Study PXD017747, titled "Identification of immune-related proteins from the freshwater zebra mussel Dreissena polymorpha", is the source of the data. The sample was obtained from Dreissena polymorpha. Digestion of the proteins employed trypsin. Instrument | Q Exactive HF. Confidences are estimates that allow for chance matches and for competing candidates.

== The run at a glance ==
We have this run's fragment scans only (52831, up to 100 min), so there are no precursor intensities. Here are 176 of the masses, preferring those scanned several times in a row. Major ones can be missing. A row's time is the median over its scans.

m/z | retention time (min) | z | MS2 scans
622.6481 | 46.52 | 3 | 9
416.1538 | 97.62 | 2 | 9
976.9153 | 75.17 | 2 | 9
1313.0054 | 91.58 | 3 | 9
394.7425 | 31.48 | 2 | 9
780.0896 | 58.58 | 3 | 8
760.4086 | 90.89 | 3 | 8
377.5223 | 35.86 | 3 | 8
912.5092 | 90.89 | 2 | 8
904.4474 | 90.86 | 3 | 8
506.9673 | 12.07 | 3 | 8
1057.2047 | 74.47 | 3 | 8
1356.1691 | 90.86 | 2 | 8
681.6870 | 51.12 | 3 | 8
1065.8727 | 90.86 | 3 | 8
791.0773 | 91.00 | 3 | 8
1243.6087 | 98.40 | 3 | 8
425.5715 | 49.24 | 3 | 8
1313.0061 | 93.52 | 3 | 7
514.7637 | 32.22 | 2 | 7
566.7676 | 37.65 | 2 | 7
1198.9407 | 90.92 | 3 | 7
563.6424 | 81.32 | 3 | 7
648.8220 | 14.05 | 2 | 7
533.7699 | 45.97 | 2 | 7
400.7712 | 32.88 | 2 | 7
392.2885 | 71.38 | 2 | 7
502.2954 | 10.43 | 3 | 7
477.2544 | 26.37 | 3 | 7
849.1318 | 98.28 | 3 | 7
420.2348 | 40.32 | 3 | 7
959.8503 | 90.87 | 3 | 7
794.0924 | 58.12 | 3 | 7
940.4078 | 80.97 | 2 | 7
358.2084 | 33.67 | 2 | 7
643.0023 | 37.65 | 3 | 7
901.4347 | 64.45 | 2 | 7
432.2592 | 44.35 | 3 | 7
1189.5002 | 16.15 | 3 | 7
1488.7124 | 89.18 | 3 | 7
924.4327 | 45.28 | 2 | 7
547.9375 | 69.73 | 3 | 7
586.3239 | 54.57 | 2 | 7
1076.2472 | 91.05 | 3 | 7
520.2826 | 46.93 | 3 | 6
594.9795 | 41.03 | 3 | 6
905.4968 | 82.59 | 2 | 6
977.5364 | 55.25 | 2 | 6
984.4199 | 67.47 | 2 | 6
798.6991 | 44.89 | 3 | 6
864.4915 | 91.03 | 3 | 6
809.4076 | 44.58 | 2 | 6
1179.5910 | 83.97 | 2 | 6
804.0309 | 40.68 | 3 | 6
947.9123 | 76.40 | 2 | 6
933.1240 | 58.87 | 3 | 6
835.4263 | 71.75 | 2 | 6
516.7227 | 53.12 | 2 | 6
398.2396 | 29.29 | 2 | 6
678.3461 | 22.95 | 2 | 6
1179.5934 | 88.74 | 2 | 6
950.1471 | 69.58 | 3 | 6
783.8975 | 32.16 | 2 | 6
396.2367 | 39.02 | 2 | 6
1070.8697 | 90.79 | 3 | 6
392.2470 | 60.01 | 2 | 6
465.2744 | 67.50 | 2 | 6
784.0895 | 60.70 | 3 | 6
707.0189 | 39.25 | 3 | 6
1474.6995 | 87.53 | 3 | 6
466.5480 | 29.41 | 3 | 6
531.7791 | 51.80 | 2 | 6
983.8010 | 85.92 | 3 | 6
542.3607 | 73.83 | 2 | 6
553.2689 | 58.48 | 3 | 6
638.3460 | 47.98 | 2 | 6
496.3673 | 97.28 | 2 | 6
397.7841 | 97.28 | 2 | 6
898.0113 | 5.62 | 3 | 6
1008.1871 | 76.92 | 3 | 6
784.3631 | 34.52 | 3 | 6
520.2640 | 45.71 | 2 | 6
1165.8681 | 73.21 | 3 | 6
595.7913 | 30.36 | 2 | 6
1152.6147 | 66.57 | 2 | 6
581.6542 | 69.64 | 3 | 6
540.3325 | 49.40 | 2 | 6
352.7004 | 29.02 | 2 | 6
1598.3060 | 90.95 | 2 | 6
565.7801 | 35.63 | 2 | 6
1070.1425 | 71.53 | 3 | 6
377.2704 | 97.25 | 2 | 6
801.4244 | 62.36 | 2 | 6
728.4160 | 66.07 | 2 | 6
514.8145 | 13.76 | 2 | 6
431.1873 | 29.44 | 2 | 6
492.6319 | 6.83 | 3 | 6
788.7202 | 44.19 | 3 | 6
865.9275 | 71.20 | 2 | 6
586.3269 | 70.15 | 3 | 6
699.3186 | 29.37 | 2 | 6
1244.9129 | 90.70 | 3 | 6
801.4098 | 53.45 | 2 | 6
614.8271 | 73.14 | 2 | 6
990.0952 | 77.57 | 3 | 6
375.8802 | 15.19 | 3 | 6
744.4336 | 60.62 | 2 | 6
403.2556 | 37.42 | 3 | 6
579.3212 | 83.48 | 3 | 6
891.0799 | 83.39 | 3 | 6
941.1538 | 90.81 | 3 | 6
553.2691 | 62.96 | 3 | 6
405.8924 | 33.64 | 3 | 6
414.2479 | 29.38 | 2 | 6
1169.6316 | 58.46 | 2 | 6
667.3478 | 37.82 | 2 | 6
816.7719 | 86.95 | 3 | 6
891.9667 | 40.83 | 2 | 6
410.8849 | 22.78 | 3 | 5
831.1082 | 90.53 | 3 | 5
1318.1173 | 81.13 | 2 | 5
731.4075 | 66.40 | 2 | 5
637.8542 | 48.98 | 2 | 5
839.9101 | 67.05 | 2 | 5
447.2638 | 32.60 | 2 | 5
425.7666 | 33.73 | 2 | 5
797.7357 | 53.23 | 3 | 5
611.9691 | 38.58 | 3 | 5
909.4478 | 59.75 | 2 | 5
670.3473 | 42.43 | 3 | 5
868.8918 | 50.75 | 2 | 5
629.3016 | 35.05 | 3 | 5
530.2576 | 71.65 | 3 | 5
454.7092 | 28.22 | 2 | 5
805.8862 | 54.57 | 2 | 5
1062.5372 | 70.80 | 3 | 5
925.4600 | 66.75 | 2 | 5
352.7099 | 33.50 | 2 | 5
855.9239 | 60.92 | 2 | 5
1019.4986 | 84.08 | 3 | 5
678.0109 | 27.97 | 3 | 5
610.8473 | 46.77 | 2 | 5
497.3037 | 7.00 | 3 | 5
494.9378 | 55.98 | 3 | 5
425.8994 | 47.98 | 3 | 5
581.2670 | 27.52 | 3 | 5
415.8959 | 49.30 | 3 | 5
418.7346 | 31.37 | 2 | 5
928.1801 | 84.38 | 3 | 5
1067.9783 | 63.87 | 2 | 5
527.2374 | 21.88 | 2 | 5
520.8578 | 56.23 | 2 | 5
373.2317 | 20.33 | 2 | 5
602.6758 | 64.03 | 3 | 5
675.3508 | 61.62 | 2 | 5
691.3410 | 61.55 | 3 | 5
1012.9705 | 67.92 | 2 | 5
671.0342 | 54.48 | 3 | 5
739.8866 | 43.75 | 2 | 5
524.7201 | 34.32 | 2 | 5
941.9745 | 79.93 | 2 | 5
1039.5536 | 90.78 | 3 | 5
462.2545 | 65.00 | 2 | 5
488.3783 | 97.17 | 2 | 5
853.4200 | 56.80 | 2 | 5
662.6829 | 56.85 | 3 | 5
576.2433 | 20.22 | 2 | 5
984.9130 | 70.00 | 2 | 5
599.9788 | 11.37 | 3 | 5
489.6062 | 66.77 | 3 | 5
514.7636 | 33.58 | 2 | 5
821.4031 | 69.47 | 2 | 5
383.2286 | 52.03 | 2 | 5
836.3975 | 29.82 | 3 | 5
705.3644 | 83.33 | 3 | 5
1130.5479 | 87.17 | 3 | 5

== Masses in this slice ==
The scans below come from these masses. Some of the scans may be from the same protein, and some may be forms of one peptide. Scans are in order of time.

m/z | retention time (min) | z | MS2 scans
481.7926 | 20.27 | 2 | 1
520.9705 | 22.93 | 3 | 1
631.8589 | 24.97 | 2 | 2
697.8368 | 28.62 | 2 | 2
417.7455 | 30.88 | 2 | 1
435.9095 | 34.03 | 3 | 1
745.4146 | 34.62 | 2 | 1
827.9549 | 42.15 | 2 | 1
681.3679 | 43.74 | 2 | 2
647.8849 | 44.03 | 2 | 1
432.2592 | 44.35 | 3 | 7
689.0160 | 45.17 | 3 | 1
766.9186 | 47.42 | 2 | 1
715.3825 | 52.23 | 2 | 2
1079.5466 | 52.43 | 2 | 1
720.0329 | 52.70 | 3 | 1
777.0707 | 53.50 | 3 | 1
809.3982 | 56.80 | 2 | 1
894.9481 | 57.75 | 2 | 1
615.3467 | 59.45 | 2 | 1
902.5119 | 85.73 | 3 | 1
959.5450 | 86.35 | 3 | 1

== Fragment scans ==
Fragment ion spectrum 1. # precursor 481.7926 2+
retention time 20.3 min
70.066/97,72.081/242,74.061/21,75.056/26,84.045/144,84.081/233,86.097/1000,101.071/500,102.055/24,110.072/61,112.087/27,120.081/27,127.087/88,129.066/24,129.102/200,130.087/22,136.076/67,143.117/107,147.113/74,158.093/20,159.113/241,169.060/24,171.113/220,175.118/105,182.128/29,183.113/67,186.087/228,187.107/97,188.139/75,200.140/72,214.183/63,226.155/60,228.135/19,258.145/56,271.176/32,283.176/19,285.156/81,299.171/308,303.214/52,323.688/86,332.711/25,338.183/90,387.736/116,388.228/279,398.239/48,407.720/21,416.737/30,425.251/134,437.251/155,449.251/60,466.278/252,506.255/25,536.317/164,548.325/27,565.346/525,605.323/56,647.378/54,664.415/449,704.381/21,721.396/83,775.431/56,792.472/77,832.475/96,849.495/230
Candidates: {"LGQVVYRK": "secure, 99%"}
Explained peaks:
* 86.097 = L/I immonium
* 565.346 = y4
* 101.071 = Q immonium
* 664.415 = y5
* 299.171 = b3
* 388.228 = y6-17(2+)
* 466.278 = y3
* 72.081 = V immonium
* 84.081 = K-17 immonium
* 849.495 = y7
* 186.087 = internal GQ
* 171.113 = b2
* 129.102 = y1-18
* 84.045 = Q-17 immonium
* 425.251 = y7(2+)
* 143.117 = a2
* 832.475 = y7-17
* 285.156 = internal GQV
* 792.472 = y6
* 147.113 = y1
* 200.140 = internal QV-28
* 136.076 = Y immonium
* 449.251 = y3-17
* 303.214 = y2
* 398.239 = b4
* 271.176 = a3
* 416.737 = y7-17(2+)
* 548.325 = y4-17
* 112.087 = R-17 immonium
* 332.711 = y5(2+)
* 130.087 = y1-17
* 158.093 = internal GQ-28
* 228.135 = internal QV
* 283.176 = y4(2+)

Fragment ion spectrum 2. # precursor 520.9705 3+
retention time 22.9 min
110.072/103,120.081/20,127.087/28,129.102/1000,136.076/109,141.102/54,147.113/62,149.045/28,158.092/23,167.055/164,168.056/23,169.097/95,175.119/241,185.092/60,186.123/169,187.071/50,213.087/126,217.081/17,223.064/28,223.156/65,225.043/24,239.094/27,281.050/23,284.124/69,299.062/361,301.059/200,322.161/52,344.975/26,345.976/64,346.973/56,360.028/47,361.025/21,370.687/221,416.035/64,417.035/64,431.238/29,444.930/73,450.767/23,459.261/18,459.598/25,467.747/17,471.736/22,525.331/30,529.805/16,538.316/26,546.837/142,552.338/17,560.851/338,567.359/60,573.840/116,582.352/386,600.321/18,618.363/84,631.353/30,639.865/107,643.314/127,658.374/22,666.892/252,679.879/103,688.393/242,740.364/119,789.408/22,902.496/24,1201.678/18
Candidates: {"GKPDAPTK[Carbamyl]RPPVVR": "outside chance, 35%"}
Explained peaks:
* 582.352 = y10(2+)
* 688.393 = y12(2+)
* 175.119 = y1
* 186.123 = b2
* 546.837 = y9(2+)
* 573.840 = y10-17(2+)
* 639.865 = y11(2+)
* 679.879 = y12-17(2+)
* 169.097 = b2-17
* 284.124 = internal PDA
* 567.359 = y5
* 631.353 = y11-17(2+)
* 538.316 = y9-17(2+)
* 459.598 = y12(3+) iso1
* 158.092 = y1-17
* 459.261 = y12(3+)

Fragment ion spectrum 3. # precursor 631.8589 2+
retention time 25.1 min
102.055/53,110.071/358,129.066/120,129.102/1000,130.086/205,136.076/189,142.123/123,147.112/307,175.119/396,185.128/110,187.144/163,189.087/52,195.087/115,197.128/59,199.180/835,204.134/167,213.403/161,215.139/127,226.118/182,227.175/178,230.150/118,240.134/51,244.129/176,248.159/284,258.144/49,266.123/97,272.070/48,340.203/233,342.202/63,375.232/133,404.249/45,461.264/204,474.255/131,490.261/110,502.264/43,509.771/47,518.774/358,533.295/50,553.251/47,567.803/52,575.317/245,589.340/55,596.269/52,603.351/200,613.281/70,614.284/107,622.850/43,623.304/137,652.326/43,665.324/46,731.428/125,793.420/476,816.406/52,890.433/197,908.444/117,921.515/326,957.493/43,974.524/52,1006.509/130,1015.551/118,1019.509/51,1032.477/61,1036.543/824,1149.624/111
Candidates: {"LLDKYRPETK": "secure, 99%"}
Explained peaks:
* 129.102 = y1-18
* 199.180 = a2
* 1036.543 = y8
* 793.420 = y6
* 518.774 = y8(2+)
* 921.515 = y7
* 147.112 = y1
* 248.159 = y2
* 575.317 = y9(2+)
* 130.086 = y1-17
* 461.264 = y7(2+)
* 136.076 = Y immonium
* 227.175 = b2
* 244.129 = internal DK
* 474.255 = y4
* 1015.551 = b8
* 230.150 = y2-18
* 1149.624 = y9
* 342.202 = b3
* 102.055 = E immonium
* 1019.509 = y8-17
* 509.771 = y8-18(2+)
* 622.850 = p-18(2+)

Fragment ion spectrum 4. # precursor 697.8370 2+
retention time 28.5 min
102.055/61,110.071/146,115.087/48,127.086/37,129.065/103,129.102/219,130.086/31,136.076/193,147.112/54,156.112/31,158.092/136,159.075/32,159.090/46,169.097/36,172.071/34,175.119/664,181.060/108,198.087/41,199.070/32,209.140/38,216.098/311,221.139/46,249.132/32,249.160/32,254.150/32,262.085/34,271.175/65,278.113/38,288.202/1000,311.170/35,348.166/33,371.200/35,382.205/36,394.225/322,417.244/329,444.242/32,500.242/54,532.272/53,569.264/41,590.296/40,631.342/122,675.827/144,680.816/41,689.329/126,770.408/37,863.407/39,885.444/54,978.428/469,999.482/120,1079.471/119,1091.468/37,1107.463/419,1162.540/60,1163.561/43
Candidates: {"TNYNDRVDEIR": "secure, 99%"}
Explained peaks:
* 288.202 = y2
* 175.119 = y1
* 978.428 = b8
* 1107.463 = b9
* 417.244 = y3
* 394.225 = y6(2+)
* 216.098 = b2
* 136.076 = Y immonium
* 158.092 = y1-17
* 689.329 = p-17(2+)
* 631.342 = y5
* 999.482 = y8-17
* 1079.471 = a9
* 271.175 = y2-17
* 102.055 = E immonium
* 1162.540 = y9-17
* 885.444 = y7-17
* 500.242 = y8-17(2+)
* 532.272 = y4
* 198.087 = b2-18
* 590.296 = y9(2+)
* 863.407 = b7
* 278.113 = internal NY
* 770.408 = y6-17
* 199.070 = b2-17

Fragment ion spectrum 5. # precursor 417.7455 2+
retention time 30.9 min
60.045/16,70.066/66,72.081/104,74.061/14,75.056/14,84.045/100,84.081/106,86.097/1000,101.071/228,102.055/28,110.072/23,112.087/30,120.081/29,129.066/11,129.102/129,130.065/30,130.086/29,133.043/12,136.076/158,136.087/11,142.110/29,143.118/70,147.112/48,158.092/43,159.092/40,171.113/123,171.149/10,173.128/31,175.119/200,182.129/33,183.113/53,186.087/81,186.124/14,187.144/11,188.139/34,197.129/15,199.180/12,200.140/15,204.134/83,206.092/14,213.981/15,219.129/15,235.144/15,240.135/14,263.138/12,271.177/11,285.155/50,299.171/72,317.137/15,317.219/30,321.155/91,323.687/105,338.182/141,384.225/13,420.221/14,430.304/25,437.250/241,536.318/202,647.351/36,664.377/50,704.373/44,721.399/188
Relative to scan 1, this peptide measures about 128.09 Da lighter. The peaks in common include that scan's b2 and b3. Shifted by that mass: scan 1's y2 to 175.119 (y1 here), y3 to 338.182 (y2 here), y4 to 437.250 (y3 here), y5 to 536.318 (y4 here), y6 to 664.377 (y5 here).
Candidates: {"LGQVVYR": "secure, 99%"}
Explained peaks:
* 86.097 = L/I immonium
* 437.250 = y3
* 101.071 = Q immonium
* 536.318 = y4
* 175.119 = y1
* 721.399 = y6
* 136.076 = Y immonium
* 338.182 = y2
* 171.113 = b2
* 72.081 = V immonium
* 84.045 = Q-17 immonium
* 321.155 = y2-17
* 186.087 = internal GQ
* 299.171 = b3
* 143.118 = a2
* 664.377 = y5
* 285.155 = internal GQV
* 704.373 = y6-17
* 158.092 = y1-17
* 647.351 = y5-17
* 112.087 = R-17 immonium
* 235.144 = internal VY-28
* 420.221 = y3-17
* 384.225 = internal GQVV
* 263.138 = internal VY
* 271.177 = a3

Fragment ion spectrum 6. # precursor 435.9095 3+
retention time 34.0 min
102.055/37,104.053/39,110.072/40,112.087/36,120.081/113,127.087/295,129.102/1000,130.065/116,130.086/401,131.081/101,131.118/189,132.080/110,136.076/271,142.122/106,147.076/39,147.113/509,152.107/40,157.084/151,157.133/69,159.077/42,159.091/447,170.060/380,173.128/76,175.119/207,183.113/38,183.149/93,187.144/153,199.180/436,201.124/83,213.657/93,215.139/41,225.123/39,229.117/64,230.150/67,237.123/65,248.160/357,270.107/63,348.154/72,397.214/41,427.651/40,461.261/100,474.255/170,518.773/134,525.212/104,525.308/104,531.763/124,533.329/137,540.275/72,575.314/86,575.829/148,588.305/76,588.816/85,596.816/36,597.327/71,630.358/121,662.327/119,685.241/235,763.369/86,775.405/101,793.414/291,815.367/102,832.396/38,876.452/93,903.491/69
Relative to scan 3, this peptide measures about 43.00 Da heavier. The peaks in common include that scan's y1, y2, y4, y6, y7(2+), y8(2+) and y9(2+).
Candidates: {"[Carbamyl]-LLDKYRPETK": "probable, 85%"}
Explained peaks:
* 129.102 = a1
* 147.113 = y1
* 130.086 = y1-17
* 248.160 = y2
* 793.414 = y6
* 136.076 = Y immonium
* 474.255 = y4
* 518.773 = y8(2+)
* 630.358 = y5
* 775.405 = y6-18
* 461.261 = y7(2+)
* 575.314 = y9(2+)
* 230.150 = y2-18
* 229.117 = y4-17(2+)
* 397.214 = y6(2+)
* 102.055 = E immonium
* 112.087 = R-17 immonium

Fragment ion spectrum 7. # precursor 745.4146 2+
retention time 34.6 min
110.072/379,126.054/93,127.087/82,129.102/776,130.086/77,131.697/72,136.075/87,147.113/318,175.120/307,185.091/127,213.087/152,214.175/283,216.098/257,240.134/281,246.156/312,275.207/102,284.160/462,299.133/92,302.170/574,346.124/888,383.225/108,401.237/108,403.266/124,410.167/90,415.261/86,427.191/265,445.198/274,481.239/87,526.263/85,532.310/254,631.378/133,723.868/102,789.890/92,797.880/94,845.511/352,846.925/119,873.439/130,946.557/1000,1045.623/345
Candidates: {"AGTNTVTTLVEQKK": "secure, 99%"}
Explained peaks:
* 946.557 = y8
* 129.102 = y1-18
* 302.170 = internal TVT
* 284.160 = internal TVT-18
* 845.511 = y7
* 1045.623 = y9
* 147.113 = y1
* 445.198 = b5
* 427.191 = b5-18
* 532.310 = y4
* 631.378 = y5
* 403.266 = y3
* 275.207 = y2
* 526.263 = b6-18
* 130.086 = y1-17

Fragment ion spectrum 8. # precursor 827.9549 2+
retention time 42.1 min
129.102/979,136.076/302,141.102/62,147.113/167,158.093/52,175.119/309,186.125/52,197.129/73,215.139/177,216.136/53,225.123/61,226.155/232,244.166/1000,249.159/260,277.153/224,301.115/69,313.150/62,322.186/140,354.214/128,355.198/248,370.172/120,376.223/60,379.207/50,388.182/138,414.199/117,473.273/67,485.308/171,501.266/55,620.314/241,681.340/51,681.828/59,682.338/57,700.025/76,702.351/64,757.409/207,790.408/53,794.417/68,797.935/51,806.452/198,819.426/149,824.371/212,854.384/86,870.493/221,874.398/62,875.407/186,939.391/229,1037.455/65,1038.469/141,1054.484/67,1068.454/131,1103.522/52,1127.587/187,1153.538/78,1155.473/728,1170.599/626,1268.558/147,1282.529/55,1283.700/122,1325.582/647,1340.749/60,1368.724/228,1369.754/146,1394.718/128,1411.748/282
Candidates: {"RPK[Carbamyl]NFAIGQDIQPK": "uncertain, 40%"}
Explained peaks:
* 244.166 = y2
* 129.102 = y1-18
* 1170.599 = b10
* 1411.748 = b12
* 355.198 = y3-17
* 226.155 = y2-18
* 870.493 = b7
* 757.409 = b6
* 485.308 = y4
* 147.113 = y1
* 1394.718 = b12-17
* 354.214 = y3-18
* 414.199 = internal IGQD
* 301.115 = internal GQD

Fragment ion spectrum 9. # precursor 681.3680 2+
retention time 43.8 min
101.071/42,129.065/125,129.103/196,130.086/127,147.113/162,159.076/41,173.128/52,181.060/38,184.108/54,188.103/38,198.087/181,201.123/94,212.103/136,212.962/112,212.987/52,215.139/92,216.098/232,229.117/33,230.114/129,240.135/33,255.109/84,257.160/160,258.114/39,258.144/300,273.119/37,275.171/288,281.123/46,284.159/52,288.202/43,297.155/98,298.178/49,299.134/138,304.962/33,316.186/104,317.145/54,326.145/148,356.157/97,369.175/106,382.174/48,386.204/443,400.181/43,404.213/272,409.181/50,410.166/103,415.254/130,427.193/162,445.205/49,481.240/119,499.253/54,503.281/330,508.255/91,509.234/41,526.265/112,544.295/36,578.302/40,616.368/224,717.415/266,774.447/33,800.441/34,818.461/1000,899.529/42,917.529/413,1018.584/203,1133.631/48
Compared with scan 7, this peptide measures about 128.09 Da lighter. Shared peaks include scan 7's b5 and y1. Shifted by that mass: scan 7's y3 to 275.171 (y2 here), y4 to 404.213 (y3 here), y5 to 503.281 (y4 here), y7 to 717.415 (y6 here), y8 to 818.461 (y7 here).
Candidates: {"AGTNTVTTLVEQK": "secure, 99%"}
Explained peaks:
* 818.461 = y7
* 386.204 = y3-18
* 917.529 = y8
* 503.281 = y4
* 258.144 = y2-17
* 275.171 = y2
* 404.213 = y3
* 717.415 = y6
* 216.098 = internal TN
* 616.368 = y5
* 1018.584 = y9
* 129.103 = y1-18
* 198.087 = internal TN-18
* 427.193 = b5-18
* 147.113 = y1
* 257.160 = y2-18
* 326.145 = b4-18
* 299.134 = internal TNT-18
* 212.103 = b3-18
* 415.254 = internal VTTL
* 230.114 = b3
* 130.086 = y1-17
* 129.065 = b2
* 526.265 = b6-18
* 316.186 = internal TTL
* 201.123 = internal TV
* 215.139 = internal TL
* 255.109 = internal GTN-18
* 317.145 = internal TNT
* 173.128 = internal TV-28
* 298.178 = internal TTL-18
* 445.205 = b5
* 101.071 = a2
* 159.076 = internal GT
* 188.103 = internal TN-28
* 273.119 = internal GTN
* 229.117 = internal VE

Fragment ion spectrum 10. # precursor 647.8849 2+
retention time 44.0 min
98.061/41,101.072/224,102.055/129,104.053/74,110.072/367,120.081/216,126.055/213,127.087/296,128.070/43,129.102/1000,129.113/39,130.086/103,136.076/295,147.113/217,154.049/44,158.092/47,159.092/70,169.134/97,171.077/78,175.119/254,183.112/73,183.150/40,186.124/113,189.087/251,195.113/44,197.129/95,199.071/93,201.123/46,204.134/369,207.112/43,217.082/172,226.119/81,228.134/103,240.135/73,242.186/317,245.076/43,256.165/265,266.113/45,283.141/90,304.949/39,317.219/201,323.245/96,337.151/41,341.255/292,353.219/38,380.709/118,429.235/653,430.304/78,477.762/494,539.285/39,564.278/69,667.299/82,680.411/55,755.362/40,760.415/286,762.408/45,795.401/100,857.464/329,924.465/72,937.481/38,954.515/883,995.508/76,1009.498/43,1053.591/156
Candidates: {"LKVPPPVNQFR": "secure, 99%"}
Explained peaks:
* 954.515 = y8
* 429.235 = y7(2+)
* 477.762 = y8(2+)
* 857.464 = y7
* 242.186 = b2
* 341.255 = b3
* 760.415 = y6
* 175.119 = y1
* 101.072 = Q immonium
* 120.081 = F immonium
* 1053.591 = y9
* 380.709 = y6(2+)
* 169.134 = internal VP-28
* 323.245 = b3-18
* 197.129 = internal VP
* 158.092 = y1-17
* 195.113 = internal PP
* 129.113 = R immonium
* 937.481 = y8-17

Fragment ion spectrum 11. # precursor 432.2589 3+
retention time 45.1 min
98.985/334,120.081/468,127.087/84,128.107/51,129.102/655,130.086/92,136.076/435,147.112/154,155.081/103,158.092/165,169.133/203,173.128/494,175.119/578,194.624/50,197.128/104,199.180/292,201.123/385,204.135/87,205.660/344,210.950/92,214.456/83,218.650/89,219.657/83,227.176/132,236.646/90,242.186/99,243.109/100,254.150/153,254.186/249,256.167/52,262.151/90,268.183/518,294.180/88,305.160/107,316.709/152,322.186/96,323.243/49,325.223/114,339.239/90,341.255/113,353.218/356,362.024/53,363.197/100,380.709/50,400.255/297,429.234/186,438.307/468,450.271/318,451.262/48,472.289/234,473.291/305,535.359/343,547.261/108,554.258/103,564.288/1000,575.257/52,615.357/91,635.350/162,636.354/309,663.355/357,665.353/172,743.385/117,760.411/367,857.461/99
Same neutral mass as scan 10, at another charge. The peaks in common include that scan's b2, b3, y1, y6, y6(2+), y7 and y7(2+).
Candidates: {"LKVPPPVNQFR": "secure, 99%"}
Explained peaks:
* 564.288 = y4
* 175.119 = y1
* 268.183 = b5(2+)
* 120.081 = F immonium
* 438.307 = b4
* 760.411 = y6
* 663.355 = y5
* 535.359 = b5
* 169.133 = internal VP-28
* 429.234 = y7(2+)
* 158.092 = y1-17
* 316.709 = b6(2+)
* 743.385 = y6-17
* 325.223 = internal KVP
* 341.255 = b3
* 547.261 = y4-17
* 305.160 = y2-17
* 197.128 = internal VP
* 243.109 = internal NQ
* 242.186 = b2
* 857.461 = y7
* 322.186 = y2
* 294.180 = internal VPP
* 219.657 = b4(2+)
* 380.709 = y6(2+)
* 323.243 = b3-18

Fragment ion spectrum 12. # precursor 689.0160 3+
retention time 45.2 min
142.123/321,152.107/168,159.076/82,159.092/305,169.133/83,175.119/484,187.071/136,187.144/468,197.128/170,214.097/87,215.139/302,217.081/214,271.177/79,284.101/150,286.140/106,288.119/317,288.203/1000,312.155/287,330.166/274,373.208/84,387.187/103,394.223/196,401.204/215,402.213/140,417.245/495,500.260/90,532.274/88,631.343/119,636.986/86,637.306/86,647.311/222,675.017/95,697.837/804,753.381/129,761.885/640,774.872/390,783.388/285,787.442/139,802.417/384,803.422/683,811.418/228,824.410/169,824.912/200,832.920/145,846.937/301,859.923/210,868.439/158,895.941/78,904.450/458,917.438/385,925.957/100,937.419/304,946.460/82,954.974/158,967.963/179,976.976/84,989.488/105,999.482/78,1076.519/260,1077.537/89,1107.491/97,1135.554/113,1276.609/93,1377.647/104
Against scan 4, this peptide measures about 670.37 Da heavier. Shared peaks include scan 4's y1, y2, y3, y4, y5 and y6(2+).
Candidates: {"LTDAVK[Carbamyl]TNYNDRVDEIR": "probable, 85%"}
Explained peaks:
* 288.203 = y2
* 697.837 = y11(2+)
* 417.245 = y3
* 175.119 = y1
* 187.144 = a2
* 774.872 = y12-17(2+)
* 917.438 = y15-17(2+)
* 288.119 = internal TDA
* 215.139 = b2
* 312.155 = b3-18
* 783.388 = y12(2+)
* 330.166 = b3
* 647.311 = y10(2+)
* 401.204 = b4
* 217.081 = internal TD
* 859.923 = y14-17(2+)
* 824.912 = y13-17(2+) iso1
* 394.223 = y6(2+)
* 967.963 = y16-17(2+)
* 197.128 = b2-18
* 824.410 = y13-17(2+)
* 868.439 = y14(2+)
* 832.920 = y13(2+)
* 787.442 = y6
* 187.071 = internal DA
* 631.343 = y5
* 286.140 = internal DAV
* 1377.647 = y11-17
* 387.187 = internal TDAV
* 925.957 = y15(2+)
* 532.274 = y4
* 373.208 = a4
* 159.076 = internal DA-28
* 271.177 = y2-17
* 999.482 = y8-17

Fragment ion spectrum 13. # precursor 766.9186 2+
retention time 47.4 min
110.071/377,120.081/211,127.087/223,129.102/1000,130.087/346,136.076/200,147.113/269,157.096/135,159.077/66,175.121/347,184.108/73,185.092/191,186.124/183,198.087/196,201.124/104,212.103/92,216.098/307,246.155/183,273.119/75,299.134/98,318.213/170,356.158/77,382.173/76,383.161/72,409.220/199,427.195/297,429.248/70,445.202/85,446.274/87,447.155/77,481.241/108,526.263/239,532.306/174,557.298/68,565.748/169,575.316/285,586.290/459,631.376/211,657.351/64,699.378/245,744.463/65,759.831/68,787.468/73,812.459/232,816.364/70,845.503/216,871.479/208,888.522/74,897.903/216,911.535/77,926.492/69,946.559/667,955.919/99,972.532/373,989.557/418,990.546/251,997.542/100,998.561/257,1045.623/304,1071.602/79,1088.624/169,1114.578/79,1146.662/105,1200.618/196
Compared with scan 7, this peptide measures about 43.01 Da heavier. The peaks in common include that scan's b5 and y1. Moved by the same mass: scan 7's y2 to 318.213, y3 to 446.274, y4 to 575.316, y7 to 888.522, y8 to 989.557.
Candidates: {"AGTNTVTTLVEQK[Carbamyl]K": "probable, 90%"}
Explained peaks:
* 129.102 = y1-18
* 989.557 = y8
* 972.532 = y8-17
* 130.087 = y1-17
* 427.195 = b5-18
* 575.316 = y4
* 147.113 = y1
* 526.263 = b6-18
* 871.479 = y7-17
* 318.213 = y2
* 1088.624 = y9
* 212.103 = b3-18
* 446.274 = y3
* 445.202 = b5
* 1071.602 = y9-17
* 273.119 = internal GTN
* 888.522 = y7
* 787.468 = y6
* 429.248 = y3-17
* 557.298 = y4-18
* 657.351 = y5-17

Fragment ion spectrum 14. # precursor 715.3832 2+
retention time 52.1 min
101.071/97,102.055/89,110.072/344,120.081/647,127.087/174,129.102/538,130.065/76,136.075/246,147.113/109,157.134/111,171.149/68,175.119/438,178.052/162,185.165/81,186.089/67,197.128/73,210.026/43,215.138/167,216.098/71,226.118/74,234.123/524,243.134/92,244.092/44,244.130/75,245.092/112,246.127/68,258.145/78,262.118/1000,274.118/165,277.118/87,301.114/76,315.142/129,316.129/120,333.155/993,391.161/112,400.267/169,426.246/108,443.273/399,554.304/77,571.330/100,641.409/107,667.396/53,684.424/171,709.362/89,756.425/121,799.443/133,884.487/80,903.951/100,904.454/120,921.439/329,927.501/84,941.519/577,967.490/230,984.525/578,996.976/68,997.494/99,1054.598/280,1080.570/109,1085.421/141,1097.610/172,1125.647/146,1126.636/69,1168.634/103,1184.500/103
Candidates: {"NFAIGQDIQPK[Carbamyl]R": "probable, 90%"}
Explained peaks:
* 262.118 = b2
* 333.155 = b3
* 120.081 = F immonium
* 984.525 = y8
* 234.123 = a2
* 175.119 = y1
* 443.273 = y3
* 967.490 = y8-17
* 1097.610 = y9
* 799.443 = y6
* 315.142 = b3-18
* 316.129 = b3-17
* 245.092 = b2-17
* 1080.570 = y9-17
* 426.246 = y3-17
* 1168.634 = y10
* 571.330 = y4
* 101.071 = Q immonium
* 927.501 = y7
* 554.304 = y4-17
* 301.114 = internal GQD
* 226.118 = internal QP
* 216.098 = internal QD-28
* 186.089 = internal GQ
* 244.092 = internal QD

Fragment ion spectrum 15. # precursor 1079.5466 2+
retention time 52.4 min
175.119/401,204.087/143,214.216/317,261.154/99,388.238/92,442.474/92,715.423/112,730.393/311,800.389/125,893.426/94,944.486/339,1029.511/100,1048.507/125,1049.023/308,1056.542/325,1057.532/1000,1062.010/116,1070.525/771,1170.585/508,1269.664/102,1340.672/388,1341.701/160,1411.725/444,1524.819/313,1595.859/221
Candidates: {"TTSC[Carbamidomethyl]LALAAVNPEDRNALNK": "secure, 99%"}
Explained peaks:
* 1070.525 = p-18(2+)
* 1170.585 = y10
* 1411.725 = y13
* 1340.672 = y12
* 1056.542 = y9
* 1524.819 = y14
* 1595.859 = y15
* 800.389 = b15(2+)
* 715.423 = y6
* 1269.664 = y11
* 261.154 = y2

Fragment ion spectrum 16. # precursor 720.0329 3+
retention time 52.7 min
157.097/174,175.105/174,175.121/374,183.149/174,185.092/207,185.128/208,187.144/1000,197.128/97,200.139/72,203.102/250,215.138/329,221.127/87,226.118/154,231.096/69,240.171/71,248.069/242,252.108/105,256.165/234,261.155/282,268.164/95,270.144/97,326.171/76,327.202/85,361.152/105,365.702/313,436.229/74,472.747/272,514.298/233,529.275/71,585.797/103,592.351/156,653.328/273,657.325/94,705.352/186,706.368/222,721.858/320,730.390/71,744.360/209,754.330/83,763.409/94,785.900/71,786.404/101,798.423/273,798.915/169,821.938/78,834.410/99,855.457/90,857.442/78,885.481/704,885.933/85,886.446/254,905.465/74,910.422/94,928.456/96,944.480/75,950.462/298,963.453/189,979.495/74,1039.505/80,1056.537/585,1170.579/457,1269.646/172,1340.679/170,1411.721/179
The same neutral mass as scan 15, at another charge and at about the same time. Recurring here: scan 15's y2, y9, y10, y11, y12 and y13.
Candidates: {"TTSC[Carbamidomethyl]LALAAVNPEDRNALNK": "probable, 90%"}
Explained peaks:
* 1056.537 = y9
* 1170.579 = y10
* 261.155 = y2
* 798.423 = y15(2+)
* 203.102 = b2
* 256.165 = internal ALA
* 706.368 = y13(2+)
* 185.092 = b2-18
* 1411.721 = y13
* 175.105 = a2
* 1269.646 = y11
* 1340.679 = y12
* 361.152 = internal SC[Carbamidomethyl]L
* 585.797 = y10(2+)
* 327.202 = internal ALAA
* 1039.505 = y9-17

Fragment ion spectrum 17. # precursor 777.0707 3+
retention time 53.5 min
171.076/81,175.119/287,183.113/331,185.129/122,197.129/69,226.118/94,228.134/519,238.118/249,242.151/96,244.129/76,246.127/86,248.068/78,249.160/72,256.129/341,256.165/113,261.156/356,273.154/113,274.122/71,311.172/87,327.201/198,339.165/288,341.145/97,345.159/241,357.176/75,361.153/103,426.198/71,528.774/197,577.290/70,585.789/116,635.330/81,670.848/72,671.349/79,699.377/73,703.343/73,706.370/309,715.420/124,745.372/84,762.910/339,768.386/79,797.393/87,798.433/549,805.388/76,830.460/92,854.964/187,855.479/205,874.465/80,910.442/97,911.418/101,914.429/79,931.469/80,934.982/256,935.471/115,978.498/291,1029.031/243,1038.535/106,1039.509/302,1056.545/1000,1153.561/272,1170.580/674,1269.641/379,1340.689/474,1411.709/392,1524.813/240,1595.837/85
Compared with scan 15, this peptide measures about 171.11 Da heavier. Recurring here: scan 15's y6, y9, y10, y11, y12, y13, y14 and y15.
Candidates: {"K[Carbamyl]TTSC[Carbamidomethyl]LALAAVNPEDRNALNK": "favoured, 80%", "[Carbamyl]-KTTSC[Carbamidomethyl]LALAAVNPEDRNALNK": "outside chance, 5%"}
These differ only in where the modification sits.
Explained peaks for the leading candidate:
* 1056.545 = y9
* 1170.580 = y10
* 798.433 = y15(2+)
* 228.134 = internal LN
* 1340.689 = y12
* 1411.709 = y13
* 1269.641 = y11
* 261.156 = y2
* 256.129 = b2-17
* 762.910 = y14(2+)
* 706.370 = y13(2+)
* 1039.509 = y9-17
* 978.498 = b18(2+)
* 1153.561 = y10-17
* 934.982 = y17(2+)
* 1029.031 = y19(2+)
* 345.159 = internal C[Carbamidomethyl]LA
* 1524.813 = y14
* 327.201 = internal ALAA
* 528.774 = y9(2+)
* 854.964 = y16(2+)
* 715.420 = y6
* 185.129 = internal LA
* 585.789 = y10(2+)
* 273.154 = b2
* 256.165 = internal ALA
* 1038.535 = y9-18
* 361.153 = internal SC[Carbamidomethyl]L
* 341.145 = internal NPE
* 242.151 = internal AAV
* 830.460 = y7
* 311.172 = internal VNP
* 246.127 = internal C[Carbamidomethyl]L-28
* 1595.837 = y15
* 635.330 = y11(2+)
* 671.349 = y12(2+) iso1
* 248.068 = internal SC[Carbamidomethyl]
* 805.388 = b7
* 244.129 = y2-17
* 357.176 = b3-17
* 670.848 = y12(2+)
* 274.122 = internal C[Carbamidomethyl]L
* 577.290 = y10-17(2+)

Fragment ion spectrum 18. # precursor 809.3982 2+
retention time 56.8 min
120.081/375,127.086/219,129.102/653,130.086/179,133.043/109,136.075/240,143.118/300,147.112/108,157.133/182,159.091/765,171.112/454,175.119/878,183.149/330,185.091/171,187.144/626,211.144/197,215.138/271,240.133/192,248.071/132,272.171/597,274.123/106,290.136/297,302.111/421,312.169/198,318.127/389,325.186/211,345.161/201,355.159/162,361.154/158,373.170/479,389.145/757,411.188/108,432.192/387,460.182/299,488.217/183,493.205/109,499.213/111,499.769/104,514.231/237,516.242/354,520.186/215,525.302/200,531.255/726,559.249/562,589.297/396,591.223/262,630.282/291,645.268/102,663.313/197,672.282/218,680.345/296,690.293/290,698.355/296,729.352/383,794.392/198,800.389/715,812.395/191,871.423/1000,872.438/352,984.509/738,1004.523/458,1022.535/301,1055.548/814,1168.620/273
Against scan 16, the neutral mass is about 540.30 Da lighter. Shifted by that mass: scan 16's y9 to 516.242 (y4 here), y10 to 630.282 (y5 here), y11 to 729.352 (y6 here), y12 to 800.389 (y7 here), y13 to 871.423 (y8 here).
Candidates: {"TTSC[Carbamidomethyl]LALAAVNPEDR": "secure, 99%"}
Explained peaks:
* 871.423 = y8
* 175.119 = y1
* 1055.548 = y10
* 984.509 = y9
* 800.389 = y7
* 432.192 = internal SC[Carbamidomethyl]LA
* 729.352 = y6
* 516.242 = y4
* 290.136 = b3
* 630.282 = y5
* 1168.620 = y11
* 345.161 = internal C[Carbamidomethyl]LA
* 185.091 = b2-18
* 361.154 = internal SC[Carbamidomethyl]L
* 499.213 = y4-17
* 133.043 = C(cam) immonium

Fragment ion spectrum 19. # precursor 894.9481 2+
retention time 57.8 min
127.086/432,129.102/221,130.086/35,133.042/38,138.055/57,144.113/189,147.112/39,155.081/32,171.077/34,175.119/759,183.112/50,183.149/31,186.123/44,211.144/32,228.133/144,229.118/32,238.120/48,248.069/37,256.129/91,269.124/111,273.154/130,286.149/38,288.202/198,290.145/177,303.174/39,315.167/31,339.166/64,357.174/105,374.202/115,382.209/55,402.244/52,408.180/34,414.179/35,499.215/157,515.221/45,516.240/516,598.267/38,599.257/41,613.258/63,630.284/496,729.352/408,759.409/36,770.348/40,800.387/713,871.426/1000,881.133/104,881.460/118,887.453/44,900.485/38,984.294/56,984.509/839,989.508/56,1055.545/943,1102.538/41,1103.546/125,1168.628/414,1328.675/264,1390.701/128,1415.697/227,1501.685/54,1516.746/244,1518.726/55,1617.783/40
Against scan 18, this peptide measures about 171.10 Da heavier. Shared peaks include that scan's y4, y5, y6, y7, y8, y9, y10 and y11.
Candidates: {"[Carbamyl]-KTTSC[Carbamidomethyl]LALAAVNPEDR": "favoured, 70%", "K[Carbamyl]TTSC[Carbamidomethyl]LALAAVNPEDR": "outside chance, 20%"}
These differ only in where the modification sits.
Explained peaks for the leading candidate:
* 871.426 = y8
* 1055.545 = y10
* 984.509 = y9
* 175.119 = y1
* 800.387 = y7
* 516.240 = y4
* 630.284 = y5
* 1168.628 = y11
* 729.352 = y6
* 1516.746 = y14
* 1415.697 = y13
* 144.113 = a1
* 290.145 = y2
* 499.215 = y4-17
* 273.154 = b2
* 374.202 = b3
* 357.174 = b3-17
* 256.129 = b2-17
* 613.258 = y5-17
* 989.508 = b9
* 382.209 = internal AVNP
* 1617.783 = y15
* 133.042 = C(cam) immonium
* 248.069 = internal SC[Carbamidomethyl]

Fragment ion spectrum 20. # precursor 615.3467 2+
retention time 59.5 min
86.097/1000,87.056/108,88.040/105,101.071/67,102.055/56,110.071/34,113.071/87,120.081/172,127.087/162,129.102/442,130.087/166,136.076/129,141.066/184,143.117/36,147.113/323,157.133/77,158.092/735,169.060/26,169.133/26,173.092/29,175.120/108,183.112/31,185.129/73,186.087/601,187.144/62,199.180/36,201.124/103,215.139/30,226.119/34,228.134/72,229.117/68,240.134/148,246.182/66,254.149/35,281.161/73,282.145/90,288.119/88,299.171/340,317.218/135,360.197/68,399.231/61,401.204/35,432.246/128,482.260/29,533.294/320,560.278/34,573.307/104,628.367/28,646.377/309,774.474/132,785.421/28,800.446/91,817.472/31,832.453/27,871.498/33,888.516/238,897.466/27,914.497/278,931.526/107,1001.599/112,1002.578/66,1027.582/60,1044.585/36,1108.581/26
Candidates: {"NALNK[Carbamyl]LTDAVK": "probable, 90%"}
Explained peaks:
* 86.097 = L/I immonium
* 158.092 = a2
* 186.087 = b2
* 129.102 = y1-18
* 299.171 = b3
* 147.113 = y1
* 533.294 = y5
* 646.377 = y6
* 914.497 = y8-17
* 130.087 = y1-17
* 317.218 = y3
* 432.246 = y4
* 87.056 = a1
* 931.526 = y8
* 88.040 = D immonium
* 800.446 = y7-17
* 282.145 = b3-17
* 288.119 = internal TDA
* 157.133 = internal AL-28
* 185.129 = internal AL
* 281.161 = b3-18
* 228.134 = internal LN
* 246.182 = y2
* 187.144 = internal LT-28
* 1027.582 = y9-17
* 401.204 = internal LTDA
* 817.472 = y7
* 215.139 = internal LT
* 628.367 = y6-18
* 169.060 = b2-17

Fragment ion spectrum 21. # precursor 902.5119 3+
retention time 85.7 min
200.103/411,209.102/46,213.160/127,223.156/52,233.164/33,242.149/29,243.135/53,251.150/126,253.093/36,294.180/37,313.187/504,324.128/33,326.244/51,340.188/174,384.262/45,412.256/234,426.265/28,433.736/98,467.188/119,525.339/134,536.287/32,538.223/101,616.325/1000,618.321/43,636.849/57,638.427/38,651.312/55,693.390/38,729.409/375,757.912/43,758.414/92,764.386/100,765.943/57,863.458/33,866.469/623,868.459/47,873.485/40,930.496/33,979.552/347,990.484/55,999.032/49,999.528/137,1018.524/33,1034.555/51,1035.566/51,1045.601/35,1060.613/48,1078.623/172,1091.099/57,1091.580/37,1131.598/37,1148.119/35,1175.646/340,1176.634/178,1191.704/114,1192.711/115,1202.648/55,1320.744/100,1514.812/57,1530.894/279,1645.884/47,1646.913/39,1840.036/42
Candidates: {"AQLVIIAHDVDPLELVLHLPALC[Carbamidomethyl]R": "secure, 99%"}
Explained peaks:
* 616.325 = y5
* 866.469 = y7
* 313.187 = b3
* 200.103 = b2
* 729.409 = y6
* 979.552 = y8
* 1175.646 = b11
* 1530.894 = y13
* 412.256 = b4
* 340.188 = internal PLE
* 1078.623 = y9
* 525.339 = b5
* 213.160 = internal LV
* 251.150 = internal LH
* 467.188 = internal HDVD
* 1192.711 = y10 iso1
* 1191.704 = y10
* 1320.744 = y11
* 433.736 = y7(2+)
* 636.849 = b12(2+)
* 765.943 = y13(2+)
* 1514.812 = b14
* 1091.099 = y19(2+)
* 243.135 = internal LE
* 223.156 = internal LH-28
* 1034.555 = y18(2+)
* 326.244 = internal LVI
* 999.032 = y17(2+)
* 1060.613 = b10
* 1645.884 = y14
* 209.102 = internal AH
* 384.262 = a4
* 757.912 = b14(2+)
* 1840.036 = b17
* 638.427 = b6
* 693.390 = b13(2+)
* 253.093 = internal HD
* 1045.601 = b19(2+)
* 930.496 = y16(2+)
* 324.128 = internal AHD
* 242.149 = internal QL

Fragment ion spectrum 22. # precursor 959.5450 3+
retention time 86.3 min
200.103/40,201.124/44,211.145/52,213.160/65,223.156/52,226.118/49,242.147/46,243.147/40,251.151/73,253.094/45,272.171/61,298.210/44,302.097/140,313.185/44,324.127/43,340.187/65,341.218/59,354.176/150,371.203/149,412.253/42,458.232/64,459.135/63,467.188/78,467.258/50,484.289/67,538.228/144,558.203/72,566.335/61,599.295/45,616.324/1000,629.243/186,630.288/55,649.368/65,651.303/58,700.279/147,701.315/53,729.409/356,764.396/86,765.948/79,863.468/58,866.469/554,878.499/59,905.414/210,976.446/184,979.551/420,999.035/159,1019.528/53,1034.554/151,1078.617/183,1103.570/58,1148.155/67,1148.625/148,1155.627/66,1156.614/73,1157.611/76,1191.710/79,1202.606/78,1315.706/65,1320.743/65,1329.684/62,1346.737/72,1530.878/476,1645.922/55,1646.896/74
Relative to scan 21, this peptide measures about 171.10 Da heavier. Shared peaks include scan 21's y8, y9, y10, y11, y13, y13(2+), y17(2+) and y18(2+). Moved by the same mass: scan 21's b2 to 371.203 (b3 here), b3 to 484.289 (b4 here), b11 to 1346.737 (b12 here).
Candidates: {"K[Carbamyl]AQLVIIAHDVDPLELVLHLPALC[Carbamidomethyl]R": "favoured, 80%", "[Carbamyl]-KAQLVIIAHDVDPLELVLHLPALC[Carbamidomethyl]R": "outside chance, 10%"}
These differ only in where the modification sits.
Explained peaks for the leading candidate:
* 616.324 = y5
* 866.469 = y7
* 1530.878 = y13
* 979.551 = y8
* 729.409 = y6
* 1078.617 = y9
* 999.035 = y17(2+)
* 1034.554 = y18(2+)
* 354.176 = b3-17
* 371.203 = b3
* 765.948 = y13(2+)
* 1191.710 = y10
* 467.188 = internal HDVD
* 251.151 = internal LH
* 1346.737 = b12
* 484.289 = b4
* 340.187 = internal PLE
* 1320.743 = y11
* 213.160 = internal LV
* 566.335 = b5-17
* 341.218 = internal QLV
* 1645.922 = y14
* 211.145 = internal PL
* 223.156 = internal LH-28
* 467.258 = b4-17
* 226.118 = b2-17
* 253.094 = internal HD
* 599.295 = y5-17
* 298.210 = internal IIA
* 313.185 = internal AQL
* 412.253 = internal AQLV
* 243.147 = b2
* 200.103 = internal AQ

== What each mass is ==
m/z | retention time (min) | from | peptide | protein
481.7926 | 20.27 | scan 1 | LGQVVYRK | 60S ribosomal protein L7a (A0A9D4J7A4)
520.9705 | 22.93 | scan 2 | GKPDAPTK[Carbamyl]RPPVVR (only a guess) | 60S ribosomal protein L7a (A0A9D4J7A4), if the peptide is right
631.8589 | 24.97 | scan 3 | LLDKYRPETK | 60S ribosomal protein L7a (A0A9D4J7A4)
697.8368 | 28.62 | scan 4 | TNYNDRVDEIR | 60S ribosomal protein L7a (A0A9D4J7A4)
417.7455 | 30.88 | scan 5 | LGQVVYR | 60S ribosomal protein L7a (A0A9D4J7A4)
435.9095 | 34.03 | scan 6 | [Carbamyl]-LLDKYRPETK | 60S ribosomal protein L7a (A0A9D4J7A4)
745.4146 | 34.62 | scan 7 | AGTNTVTTLVEQKK | 60S ribosomal protein L7a (A0A9D4J7A4)
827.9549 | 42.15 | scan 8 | RPK[Carbamyl]NFAIGQDIQPK (only a guess) | 60S ribosomal protein L7a (A0A9D4J7A4), if the peptide is right
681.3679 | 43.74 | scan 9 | AGTNTVTTLVEQK | 60S ribosomal protein L7a (A0A9D4J7A4)
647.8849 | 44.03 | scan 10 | LKVPPPVNQFR | 60S ribosomal protein L7a (A0A9D4J7A4)
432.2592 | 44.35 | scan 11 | LKVPPPVNQFR | 60S ribosomal protein L7a (A0A9D4J7A4)
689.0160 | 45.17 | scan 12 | LTDAVK[Carbamyl]TNYNDRVDEIR | 60S ribosomal protein L7a (A0A9D4J7A4)
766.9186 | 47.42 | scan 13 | AGTNTVTTLVEQK[Carbamyl]K | 60S ribosomal protein L7a (A0A9D4J7A4)
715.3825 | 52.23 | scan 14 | NFAIGQDIQPK[Carbamyl]R | 60S ribosomal protein L7a (A0A9D4J7A4)
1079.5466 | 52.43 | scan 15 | TTSC[Carbamidomethyl]LALAAVNPEDRNALNK | 60S ribosomal protein L7a (A0A9D4J7A4)
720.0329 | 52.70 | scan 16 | TTSC[Carbamidomethyl]LALAAVNPEDRNALNK | 60S ribosomal protein L7a (A0A9D4J7A4)
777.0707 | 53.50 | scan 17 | K[Carbamyl]TTSC[Carbamidomethyl]LALAAVNPEDRNALNK (site uncertain) | 60S ribosomal protein L7a (A0A9D4J7A4)
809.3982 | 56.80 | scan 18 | TTSC[Carbamidomethyl]LALAAVNPEDR | 60S ribosomal protein L7a (A0A9D4J7A4)
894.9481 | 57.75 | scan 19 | [Carbamyl]-KTTSC[Carbamidomethyl]LALAAVNPEDR (site uncertain) | 60S ribosomal protein L7a (A0A9D4J7A4)
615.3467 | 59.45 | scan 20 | NALNK[Carbamyl]LTDAVK | 60S ribosomal protein L7a (A0A9D4J7A4)
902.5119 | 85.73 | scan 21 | AQLVIIAHDVDPLELVLHLPALC[Carbamidomethyl]R | 60S ribosomal protein L7a (A0A9D4J7A4)
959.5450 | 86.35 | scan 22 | K[Carbamyl]AQLVIIAHDVDPLELVLHLPALC[Carbamidomethyl]R (site uncertain) | 60S ribosomal protein L7a (A0A9D4J7A4)

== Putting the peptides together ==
- Scans 1, 3, 4, 5, 6, 7, 9, 10, 11, 12, 13, 14, 15, 16, 17, 18, 19, 20, 21 and 22: 16 peptides of 60S ribosomal protein L7a (DPMN_156138, A0A9D4J7A4). These scans cover residues 38-49, 74-84, 98-107, 138-175 and 190-234 of its 266 residues. Scans 2 and 8 may belong here too.